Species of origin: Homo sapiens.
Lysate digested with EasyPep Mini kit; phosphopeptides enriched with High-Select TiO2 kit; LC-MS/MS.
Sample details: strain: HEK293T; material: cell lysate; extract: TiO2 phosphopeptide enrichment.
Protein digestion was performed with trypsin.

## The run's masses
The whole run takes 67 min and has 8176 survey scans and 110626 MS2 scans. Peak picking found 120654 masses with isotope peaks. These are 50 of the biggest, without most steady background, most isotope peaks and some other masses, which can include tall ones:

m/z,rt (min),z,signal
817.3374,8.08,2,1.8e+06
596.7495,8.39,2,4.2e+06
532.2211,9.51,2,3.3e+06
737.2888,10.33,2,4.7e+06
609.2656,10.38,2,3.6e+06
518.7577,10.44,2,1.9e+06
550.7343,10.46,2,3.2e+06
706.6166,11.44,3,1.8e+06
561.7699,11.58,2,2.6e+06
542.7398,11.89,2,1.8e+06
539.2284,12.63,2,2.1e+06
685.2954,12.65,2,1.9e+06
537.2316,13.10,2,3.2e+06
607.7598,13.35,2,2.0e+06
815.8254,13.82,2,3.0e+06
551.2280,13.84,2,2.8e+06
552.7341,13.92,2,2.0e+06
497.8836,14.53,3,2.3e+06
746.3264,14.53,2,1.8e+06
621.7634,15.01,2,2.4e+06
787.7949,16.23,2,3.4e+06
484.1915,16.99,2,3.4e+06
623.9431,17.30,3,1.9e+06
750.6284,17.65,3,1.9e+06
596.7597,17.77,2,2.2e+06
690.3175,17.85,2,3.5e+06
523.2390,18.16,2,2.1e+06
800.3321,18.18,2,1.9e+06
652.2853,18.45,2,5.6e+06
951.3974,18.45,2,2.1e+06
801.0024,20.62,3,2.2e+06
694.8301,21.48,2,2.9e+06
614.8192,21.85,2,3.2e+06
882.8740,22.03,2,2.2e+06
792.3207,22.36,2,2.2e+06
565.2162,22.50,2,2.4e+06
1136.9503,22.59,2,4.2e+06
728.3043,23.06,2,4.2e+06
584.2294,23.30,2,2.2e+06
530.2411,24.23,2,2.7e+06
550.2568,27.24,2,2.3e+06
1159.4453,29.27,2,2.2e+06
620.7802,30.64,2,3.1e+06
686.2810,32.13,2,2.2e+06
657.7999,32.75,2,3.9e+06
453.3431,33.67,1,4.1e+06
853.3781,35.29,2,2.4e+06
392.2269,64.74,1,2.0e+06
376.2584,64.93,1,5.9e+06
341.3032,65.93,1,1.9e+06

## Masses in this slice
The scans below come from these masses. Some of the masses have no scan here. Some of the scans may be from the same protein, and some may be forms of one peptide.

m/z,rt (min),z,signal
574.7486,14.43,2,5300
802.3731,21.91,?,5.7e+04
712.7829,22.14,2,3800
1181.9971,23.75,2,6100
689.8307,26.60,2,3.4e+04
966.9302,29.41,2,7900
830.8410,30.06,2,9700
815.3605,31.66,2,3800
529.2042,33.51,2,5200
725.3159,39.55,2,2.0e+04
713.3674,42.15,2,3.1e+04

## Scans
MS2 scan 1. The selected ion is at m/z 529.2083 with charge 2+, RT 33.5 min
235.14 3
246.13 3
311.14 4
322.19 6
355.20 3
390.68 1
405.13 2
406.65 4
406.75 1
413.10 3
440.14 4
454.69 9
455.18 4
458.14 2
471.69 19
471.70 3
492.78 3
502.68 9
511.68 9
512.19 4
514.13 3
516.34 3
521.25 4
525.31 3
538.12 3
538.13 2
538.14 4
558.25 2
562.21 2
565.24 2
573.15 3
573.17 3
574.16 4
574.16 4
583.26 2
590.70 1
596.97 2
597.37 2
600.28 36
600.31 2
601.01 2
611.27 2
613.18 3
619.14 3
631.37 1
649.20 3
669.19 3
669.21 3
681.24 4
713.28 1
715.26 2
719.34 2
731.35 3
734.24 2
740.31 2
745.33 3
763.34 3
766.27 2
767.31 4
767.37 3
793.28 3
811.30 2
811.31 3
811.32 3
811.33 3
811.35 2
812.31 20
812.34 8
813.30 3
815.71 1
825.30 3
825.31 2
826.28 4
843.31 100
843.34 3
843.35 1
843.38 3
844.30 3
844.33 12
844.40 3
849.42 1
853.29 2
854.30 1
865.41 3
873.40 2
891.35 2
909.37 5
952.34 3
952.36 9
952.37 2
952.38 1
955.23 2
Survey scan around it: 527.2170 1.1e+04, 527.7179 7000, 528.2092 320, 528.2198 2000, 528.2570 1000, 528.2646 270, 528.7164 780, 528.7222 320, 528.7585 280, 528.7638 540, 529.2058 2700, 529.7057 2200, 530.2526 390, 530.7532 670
Ion assignments: 322.19 = y2+ +FR | 600.28 = y4+ +DY | 843.31 = y5+ +Y(+79.97) | 471.69 = y6++ +V | 458.14 = b3+ +DVY(+79.97) | 573.15 = b4+ +D | 583.26 = y4-NH3+ | 825.30 = y5-H2O+ | 826.28 = y5-NH3+ | 669.19 = int. Y(+79.97)DYF
Interpretation: DVY(+79.97)DYFR (very likely)

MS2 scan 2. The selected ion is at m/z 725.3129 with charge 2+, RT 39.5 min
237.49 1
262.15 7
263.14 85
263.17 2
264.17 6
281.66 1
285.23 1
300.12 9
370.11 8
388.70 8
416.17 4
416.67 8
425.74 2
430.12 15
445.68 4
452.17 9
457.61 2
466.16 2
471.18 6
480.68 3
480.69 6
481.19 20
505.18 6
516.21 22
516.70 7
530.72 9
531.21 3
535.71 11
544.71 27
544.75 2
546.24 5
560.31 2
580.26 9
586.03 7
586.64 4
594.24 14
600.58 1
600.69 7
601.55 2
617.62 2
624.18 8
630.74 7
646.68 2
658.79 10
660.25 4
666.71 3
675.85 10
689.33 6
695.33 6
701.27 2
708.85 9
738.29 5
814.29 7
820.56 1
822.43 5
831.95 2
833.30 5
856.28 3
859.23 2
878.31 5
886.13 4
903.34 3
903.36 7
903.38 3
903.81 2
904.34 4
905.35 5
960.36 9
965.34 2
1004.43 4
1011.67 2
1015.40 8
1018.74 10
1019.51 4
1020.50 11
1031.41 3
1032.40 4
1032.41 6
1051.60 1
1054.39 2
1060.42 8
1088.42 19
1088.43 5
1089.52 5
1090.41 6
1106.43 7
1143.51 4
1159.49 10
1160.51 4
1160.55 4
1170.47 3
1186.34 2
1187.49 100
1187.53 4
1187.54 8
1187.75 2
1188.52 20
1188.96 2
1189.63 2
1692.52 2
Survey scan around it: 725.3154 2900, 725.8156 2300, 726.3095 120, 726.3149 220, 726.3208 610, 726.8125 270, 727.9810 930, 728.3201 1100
Ion assignments: 263.14 = y2+ +PF | 471.18 = b3+ +RAY(+79.97) | 701.27 = b5+ +ET | 903.34 = b7+ +MA | 452.17 = b7++ | 960.36 = b8+ +G | 480.68 = b8++ | 1031.41 = b9+ +A | 516.21 = b9++ | 1088.42 = b10+ +G | 544.71 = b10++ | 1187.49 = b11+ +V | 594.24 = b11++ | 814.29 = b6-H2O+ | 535.71 = b10-H2O++ | 1170.47 = b11-NH3+ | 1060.42 = a10+ | 1159.49 = a11+
Interpretation: RAY(+79.97)ETMAGAGVPF (near certain)

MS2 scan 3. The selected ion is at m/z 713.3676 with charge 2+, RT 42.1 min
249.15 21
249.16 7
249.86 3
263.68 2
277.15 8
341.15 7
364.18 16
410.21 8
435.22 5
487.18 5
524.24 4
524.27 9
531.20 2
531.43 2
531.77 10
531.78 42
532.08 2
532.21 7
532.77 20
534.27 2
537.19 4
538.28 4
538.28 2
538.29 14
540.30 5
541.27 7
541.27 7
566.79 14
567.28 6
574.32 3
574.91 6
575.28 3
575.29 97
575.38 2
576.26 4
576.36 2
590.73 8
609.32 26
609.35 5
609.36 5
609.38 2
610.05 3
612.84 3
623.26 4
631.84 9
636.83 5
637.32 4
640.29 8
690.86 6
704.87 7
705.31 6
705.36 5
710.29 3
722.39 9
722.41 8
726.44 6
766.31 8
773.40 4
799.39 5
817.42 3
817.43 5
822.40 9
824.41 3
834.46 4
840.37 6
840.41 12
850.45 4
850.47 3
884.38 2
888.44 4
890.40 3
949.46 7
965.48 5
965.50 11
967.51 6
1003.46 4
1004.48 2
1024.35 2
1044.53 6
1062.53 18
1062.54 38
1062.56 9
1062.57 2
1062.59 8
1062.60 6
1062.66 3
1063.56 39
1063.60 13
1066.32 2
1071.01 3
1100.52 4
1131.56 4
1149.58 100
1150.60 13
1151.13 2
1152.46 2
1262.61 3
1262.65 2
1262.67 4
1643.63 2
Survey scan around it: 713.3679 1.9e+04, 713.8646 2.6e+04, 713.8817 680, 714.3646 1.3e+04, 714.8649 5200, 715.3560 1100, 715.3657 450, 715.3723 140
Ion assignments: 538.28 = y4+ | 609.32 = y5+ +A | 722.41 = y6+ +L | 850.47 = y7+ +Q | 965.50 = y8+ +D | 1062.54 = y9+ +P | 531.78 = y9++ | 1149.58 = y10+ +S | 575.29 = y10++ | 1262.67 = y11+ +I | 631.84 = y11++ | 277.15 = b2+ +YI | 364.18 = b3+ +S | 576.26 = b5+ +PD | 817.42 = b7+ +QL | 888.44 = b8+ +A | 1003.46 = b9+ +D | 1044.53 = y9-H2O+ | 1131.56 = y10-H2O+ | 799.39 = b7-H2O+ | 1262.61 = b11-NH3+ | 249.16 = a2+ | 704.87 = p-NH3++ | 640.29 = int. PDQLAD
Interpretation: YISPDQLADLYK (near certain)

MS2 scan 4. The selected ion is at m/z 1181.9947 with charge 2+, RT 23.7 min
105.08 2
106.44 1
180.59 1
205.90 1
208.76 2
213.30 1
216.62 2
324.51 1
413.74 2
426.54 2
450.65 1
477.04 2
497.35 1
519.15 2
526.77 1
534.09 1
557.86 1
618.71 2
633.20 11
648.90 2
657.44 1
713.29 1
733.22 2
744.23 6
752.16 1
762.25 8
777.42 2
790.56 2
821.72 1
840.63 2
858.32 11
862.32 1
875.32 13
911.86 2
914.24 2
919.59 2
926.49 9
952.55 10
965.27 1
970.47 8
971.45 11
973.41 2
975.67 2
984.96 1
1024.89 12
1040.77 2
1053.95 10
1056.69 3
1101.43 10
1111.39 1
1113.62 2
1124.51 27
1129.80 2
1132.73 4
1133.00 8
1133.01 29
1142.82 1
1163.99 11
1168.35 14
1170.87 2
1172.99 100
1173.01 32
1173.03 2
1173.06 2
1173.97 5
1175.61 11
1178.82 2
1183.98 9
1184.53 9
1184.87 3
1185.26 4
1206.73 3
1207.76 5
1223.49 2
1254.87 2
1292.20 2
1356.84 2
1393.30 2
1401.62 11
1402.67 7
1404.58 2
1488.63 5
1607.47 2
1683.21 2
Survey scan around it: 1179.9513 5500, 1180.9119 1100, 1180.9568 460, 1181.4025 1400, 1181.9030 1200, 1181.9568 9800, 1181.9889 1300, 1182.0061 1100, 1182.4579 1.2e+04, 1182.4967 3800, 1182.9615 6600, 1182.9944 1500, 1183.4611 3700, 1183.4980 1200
Ion assignments: 1401.62 = y13+ | 1488.63 = y14+ +S | 633.20 = b5+ | 762.25 = b6+ +E | 875.32 = b7+ +I | 744.23 = b6-H2O+ | 713.29 = b13-H2O++ | 1133.01 = p-H3PO4++ | 1172.99 = p-H2O++
Interpretation: EQS(+79.97)HAEISPPAESGQAVEEC(+57.02)K (toss-up)

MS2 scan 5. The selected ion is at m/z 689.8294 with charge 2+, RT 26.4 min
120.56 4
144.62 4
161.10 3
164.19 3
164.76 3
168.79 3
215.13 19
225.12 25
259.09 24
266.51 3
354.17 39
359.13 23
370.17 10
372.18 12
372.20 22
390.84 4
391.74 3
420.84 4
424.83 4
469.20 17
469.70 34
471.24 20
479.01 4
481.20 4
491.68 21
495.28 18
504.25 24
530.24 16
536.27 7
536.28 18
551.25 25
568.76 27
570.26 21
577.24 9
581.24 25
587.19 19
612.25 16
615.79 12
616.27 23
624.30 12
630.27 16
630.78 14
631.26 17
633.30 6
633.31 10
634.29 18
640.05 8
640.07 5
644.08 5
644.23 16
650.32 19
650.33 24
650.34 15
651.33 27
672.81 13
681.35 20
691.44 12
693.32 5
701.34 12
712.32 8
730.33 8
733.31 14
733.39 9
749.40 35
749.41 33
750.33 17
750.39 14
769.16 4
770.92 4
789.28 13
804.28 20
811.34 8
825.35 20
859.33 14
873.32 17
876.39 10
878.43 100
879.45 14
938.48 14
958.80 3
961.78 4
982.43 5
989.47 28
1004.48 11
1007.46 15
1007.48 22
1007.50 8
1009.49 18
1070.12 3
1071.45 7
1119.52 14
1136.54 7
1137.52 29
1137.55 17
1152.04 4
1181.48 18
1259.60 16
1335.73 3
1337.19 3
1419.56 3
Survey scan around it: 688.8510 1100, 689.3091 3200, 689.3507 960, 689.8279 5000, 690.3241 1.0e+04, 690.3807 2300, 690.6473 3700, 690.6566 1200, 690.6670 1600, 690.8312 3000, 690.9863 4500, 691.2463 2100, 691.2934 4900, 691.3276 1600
Ion assignments: 536.28 = y4+ | 650.32 = y5+ +N | 749.40 = y6+ +V | 878.43 = y7+ +E | 1007.48 = y8+ +E | 504.25 = y8++ | 1136.54 = y9+ +E | 568.76 = y9++ | 372.18 = b3+ +ELE | 630.27 = b5+ +EE | 633.30 = y5-NH3+ | 989.47 = y8-H2O+ | 225.12 = b2-H2O+ | 354.17 = b3-H2O+ | 612.25 = b5-H2O+ | 825.35 = b7-H2O+ | 215.13 = a2+
Interpretation: ELEEEVNNFQK (near certain)

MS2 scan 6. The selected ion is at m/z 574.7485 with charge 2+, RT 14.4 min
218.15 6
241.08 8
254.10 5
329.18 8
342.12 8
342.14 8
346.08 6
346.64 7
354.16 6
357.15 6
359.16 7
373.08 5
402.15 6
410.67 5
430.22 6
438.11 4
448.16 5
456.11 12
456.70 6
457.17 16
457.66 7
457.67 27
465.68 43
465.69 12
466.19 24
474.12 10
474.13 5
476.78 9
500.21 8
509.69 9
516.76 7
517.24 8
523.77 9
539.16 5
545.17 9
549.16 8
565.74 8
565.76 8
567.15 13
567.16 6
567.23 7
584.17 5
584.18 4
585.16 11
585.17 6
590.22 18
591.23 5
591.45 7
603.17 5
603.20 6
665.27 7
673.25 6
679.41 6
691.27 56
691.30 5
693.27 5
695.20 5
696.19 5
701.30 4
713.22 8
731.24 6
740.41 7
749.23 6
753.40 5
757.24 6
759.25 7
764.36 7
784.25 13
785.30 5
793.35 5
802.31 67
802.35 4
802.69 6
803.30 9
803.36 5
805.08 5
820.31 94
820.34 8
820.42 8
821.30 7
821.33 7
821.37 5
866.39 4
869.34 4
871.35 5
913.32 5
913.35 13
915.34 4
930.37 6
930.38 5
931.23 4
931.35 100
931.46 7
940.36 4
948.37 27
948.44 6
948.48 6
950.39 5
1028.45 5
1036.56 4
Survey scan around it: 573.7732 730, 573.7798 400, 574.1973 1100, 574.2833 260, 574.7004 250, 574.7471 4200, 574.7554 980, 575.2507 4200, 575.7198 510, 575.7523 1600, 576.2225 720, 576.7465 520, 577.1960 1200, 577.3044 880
Ion assignments: 218.15 = y2+ +AK | 590.22 = y4+ +Y(+79.97)E | 691.27 = y5+ +T | 820.31 = y6+ +E | 948.37 = y7+ +Q | 329.18 = b3+ +SLQ | 802.31 = b6+ +ETY(+79.97) | 931.35 = b7+ +E | 673.25 = y5-H2O+ | 803.30 = y6-NH3+ | 402.15 = y6-NH3++ | 930.37 = y7-H2O+ | 465.68 = y7-H2O++ | 913.32 = b7-H2O+ | 565.74 = p-H2O++ | 359.16 = int. QET | 373.08 = int. Y(+79.97)E | 545.17 = int. TY(+79.97)EA | 603.17 = int. ETY(+79.97)E
Interpretation: SLQETY(+79.97)EAK (near certain)

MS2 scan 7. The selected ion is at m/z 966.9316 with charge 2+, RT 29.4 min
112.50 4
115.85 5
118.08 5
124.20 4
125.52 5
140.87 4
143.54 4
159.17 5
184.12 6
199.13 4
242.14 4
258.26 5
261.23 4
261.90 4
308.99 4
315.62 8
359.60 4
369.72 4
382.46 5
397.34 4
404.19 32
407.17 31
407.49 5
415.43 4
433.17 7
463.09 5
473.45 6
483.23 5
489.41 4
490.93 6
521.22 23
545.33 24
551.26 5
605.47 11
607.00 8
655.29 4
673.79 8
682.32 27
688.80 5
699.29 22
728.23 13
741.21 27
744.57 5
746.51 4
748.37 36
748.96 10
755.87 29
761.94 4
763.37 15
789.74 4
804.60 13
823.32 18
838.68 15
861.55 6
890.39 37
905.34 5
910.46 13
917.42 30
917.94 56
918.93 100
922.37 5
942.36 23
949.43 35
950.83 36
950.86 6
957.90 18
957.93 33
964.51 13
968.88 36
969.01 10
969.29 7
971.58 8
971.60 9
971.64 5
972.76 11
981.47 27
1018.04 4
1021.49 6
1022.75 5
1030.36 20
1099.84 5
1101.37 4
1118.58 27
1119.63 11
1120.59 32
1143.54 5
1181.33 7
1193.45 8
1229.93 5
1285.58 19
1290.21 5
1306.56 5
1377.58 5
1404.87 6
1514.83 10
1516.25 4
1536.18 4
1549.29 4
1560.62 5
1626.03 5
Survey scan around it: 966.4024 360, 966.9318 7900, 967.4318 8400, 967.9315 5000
Ion assignments: 545.33 = y5+ | 964.51 = y9+ | 1118.58 = y11+ +PG | 1285.58 = y12+ +S(+79.97) | 755.87 = y14++ +PK | 1377.58 = b14-H3PO4+ | 917.94 = p-H3PO4++ | 957.93 = p-H2O++
Interpretation: GPST(+79.97)PKS(+79.97)PGASNFSTLPK (likely) or GPS(+79.97)TPKS(+79.97)PGASNFSTLPK (long shot)
These differ only in where the modification sits.

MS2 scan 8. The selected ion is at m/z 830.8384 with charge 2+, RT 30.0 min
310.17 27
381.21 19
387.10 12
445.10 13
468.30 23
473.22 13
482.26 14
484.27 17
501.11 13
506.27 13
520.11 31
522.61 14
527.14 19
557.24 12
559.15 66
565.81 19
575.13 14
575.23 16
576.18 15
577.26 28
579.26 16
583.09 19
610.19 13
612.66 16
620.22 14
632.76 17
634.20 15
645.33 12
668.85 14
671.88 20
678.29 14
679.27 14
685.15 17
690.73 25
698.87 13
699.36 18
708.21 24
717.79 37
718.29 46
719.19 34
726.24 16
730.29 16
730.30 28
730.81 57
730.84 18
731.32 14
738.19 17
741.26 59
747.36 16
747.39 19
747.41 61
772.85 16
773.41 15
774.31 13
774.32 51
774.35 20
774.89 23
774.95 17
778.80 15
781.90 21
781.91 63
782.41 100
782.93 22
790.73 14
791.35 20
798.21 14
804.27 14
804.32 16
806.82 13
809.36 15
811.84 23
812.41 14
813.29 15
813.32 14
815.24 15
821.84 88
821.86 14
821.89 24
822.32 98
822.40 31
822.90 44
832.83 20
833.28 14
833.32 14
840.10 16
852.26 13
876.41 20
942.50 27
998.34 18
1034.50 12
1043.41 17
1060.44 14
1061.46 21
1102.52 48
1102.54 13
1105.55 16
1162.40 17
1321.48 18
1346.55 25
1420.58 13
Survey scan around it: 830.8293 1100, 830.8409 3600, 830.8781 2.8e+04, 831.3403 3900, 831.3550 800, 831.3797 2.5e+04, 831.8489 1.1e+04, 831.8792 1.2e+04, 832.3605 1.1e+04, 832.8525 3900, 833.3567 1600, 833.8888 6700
Ion assignments: 310.17 = y2+ +YK | 381.21 = y3+ +A | 482.26 = y4+ +T | 645.33 = y5+ +Y | 942.50 = y8+ +LPS | 1102.52 = y9+ +C(+57.02) | 730.30 = y11++ +NY(+79.97) | 559.15 = b4+ | 719.19 = b5+ +C(+57.02) | 815.24 = b6-NH3+ | 998.34 = b8-H2O+ | 1162.40 = b9-NH3+ | 821.84 = p-H2O++ | 822.32 = p-NH3++
Interpretation: NSNY(+79.97)C(+57.02)LPSYTAYK (near certain)

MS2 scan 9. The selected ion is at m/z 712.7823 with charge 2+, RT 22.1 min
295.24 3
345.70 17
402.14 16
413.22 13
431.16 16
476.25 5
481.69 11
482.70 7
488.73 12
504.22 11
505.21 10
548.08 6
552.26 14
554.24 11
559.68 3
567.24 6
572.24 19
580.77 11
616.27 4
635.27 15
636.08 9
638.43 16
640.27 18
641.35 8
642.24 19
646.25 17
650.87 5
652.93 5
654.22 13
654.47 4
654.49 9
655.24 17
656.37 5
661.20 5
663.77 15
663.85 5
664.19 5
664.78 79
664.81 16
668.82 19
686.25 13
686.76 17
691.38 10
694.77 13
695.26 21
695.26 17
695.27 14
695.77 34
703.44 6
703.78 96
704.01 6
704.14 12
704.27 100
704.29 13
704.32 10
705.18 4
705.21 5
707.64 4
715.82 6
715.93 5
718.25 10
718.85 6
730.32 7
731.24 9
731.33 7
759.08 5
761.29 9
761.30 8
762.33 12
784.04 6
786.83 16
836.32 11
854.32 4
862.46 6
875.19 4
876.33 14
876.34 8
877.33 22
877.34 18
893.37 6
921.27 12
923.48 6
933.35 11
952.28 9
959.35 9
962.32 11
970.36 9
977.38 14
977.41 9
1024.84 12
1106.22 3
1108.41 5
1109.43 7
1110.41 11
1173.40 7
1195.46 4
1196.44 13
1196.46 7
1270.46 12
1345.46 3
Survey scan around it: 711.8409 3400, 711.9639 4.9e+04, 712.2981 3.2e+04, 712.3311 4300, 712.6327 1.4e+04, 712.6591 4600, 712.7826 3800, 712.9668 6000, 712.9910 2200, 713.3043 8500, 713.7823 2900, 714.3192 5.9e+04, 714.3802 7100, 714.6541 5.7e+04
Ion assignments: 761.30 = y5+ | 876.33 = y6+ +D | 977.38 = y7+ +T | 1108.41 = y8+ +M | 1195.46 = y9+ +S | 959.35 = y7-H2O+ | 431.16 = b4-NH3+ | 646.25 = b6-H2O+ | 1173.40 = b9-H2O+ | 703.78 = p-H2O++ | 704.27 = p-NH3++
Interpretation: QTSMTDFY(+79.97)HSK (near certain)

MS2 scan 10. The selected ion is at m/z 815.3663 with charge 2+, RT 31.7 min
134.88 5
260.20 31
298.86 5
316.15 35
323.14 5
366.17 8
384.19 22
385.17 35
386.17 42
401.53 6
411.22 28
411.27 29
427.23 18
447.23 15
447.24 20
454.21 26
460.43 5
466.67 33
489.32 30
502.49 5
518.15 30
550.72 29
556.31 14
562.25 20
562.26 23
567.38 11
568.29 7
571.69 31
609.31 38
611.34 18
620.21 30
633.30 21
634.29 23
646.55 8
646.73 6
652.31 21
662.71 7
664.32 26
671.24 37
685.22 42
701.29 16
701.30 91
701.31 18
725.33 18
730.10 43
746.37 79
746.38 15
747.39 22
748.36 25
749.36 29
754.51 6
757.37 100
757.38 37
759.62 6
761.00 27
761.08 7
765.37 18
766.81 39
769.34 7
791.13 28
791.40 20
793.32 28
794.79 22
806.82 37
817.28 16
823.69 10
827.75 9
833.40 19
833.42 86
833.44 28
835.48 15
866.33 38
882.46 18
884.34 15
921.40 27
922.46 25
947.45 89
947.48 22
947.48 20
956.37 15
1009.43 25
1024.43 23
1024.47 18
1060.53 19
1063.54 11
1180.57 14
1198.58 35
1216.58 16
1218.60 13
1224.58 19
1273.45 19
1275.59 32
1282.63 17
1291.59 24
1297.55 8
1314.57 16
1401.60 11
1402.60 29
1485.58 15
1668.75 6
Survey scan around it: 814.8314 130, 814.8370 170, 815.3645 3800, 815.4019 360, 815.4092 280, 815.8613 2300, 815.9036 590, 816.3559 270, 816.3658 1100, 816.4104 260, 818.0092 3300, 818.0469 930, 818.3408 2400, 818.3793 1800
Ion assignments: 447.23 = y4+ | 562.26 = y5+ +D | 633.30 = y6+ +A | 746.38 = y7+ +L | 833.42 = y8+ +S | 947.45 = y9+ +N | 1060.53 = y10+ +L | 1314.57 = y12+ +SS(+79.97) | 1401.60 = y13+ +S | 701.30 = y13++ | 316.15 = b3+ +DIS | 884.34 = b8+ | 1216.58 = y12-H3PO4+ | 1297.55 = y12-NH3+ | 652.31 = y13-H3PO4++ | 385.17 = b4-H2O+ | 866.33 = b8-H2O+
Interpretation: DISSS(+79.97)LNSLADSNAR (toss-up) or DISS(+79.97)SLNSLADSNAR (toss-up)
These differ only in where the modification sits.

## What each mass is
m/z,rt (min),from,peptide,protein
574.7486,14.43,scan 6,SLQETY(+79.97)EAK,SEPTIN11 (or a close relative)
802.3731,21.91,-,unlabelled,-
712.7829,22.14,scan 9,QTSMTDFY(+79.97)HSK,CDKN1A
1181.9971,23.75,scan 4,EQS(+79.97)HAEISPPAESGQAVEEC(+57.02)K (uncertain),"AKAP12, if the peptide is right"
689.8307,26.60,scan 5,ELEEEVNNFQK,SEPTIN11
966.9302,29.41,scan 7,GPST(+79.97)PKS(+79.97)PGASNFSTLPK (site uncertain),USP15
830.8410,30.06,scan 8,NSNY(+79.97)C(+57.02)LPSYTAYK,USP15
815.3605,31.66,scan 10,DISSS(+79.97)LNSLADSNAR (site uncertain),MTA2
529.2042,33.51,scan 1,DVY(+79.97)DYFR,FNTA
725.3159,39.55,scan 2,RAY(+79.97)ETMAGAGVPF,MTA2
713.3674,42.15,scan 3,YISPDQLADLYK,ENO1

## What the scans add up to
- Scans 2 and 10: 2 peptides of Metastasis-associated protein MTA2 (MTA2, O94776). These scans cover residues 50-64 and 560-572 of its 668 residues.
- Scans 5 and 6: 2 peptides of Septin-11 (SEPTIN11, Q9NVA2). These scans cover residues 318-326 and 387-397 of its 429 residues. 1 of the peptides could also come from a close relative.
- Scans 7 and 8: 2 peptides of Ubiquitin carboxyl-terminal hydrolase 15 (USP15, Q9Y4E8). These scans cover residues 223-240 and 260-272 of its 981 residues.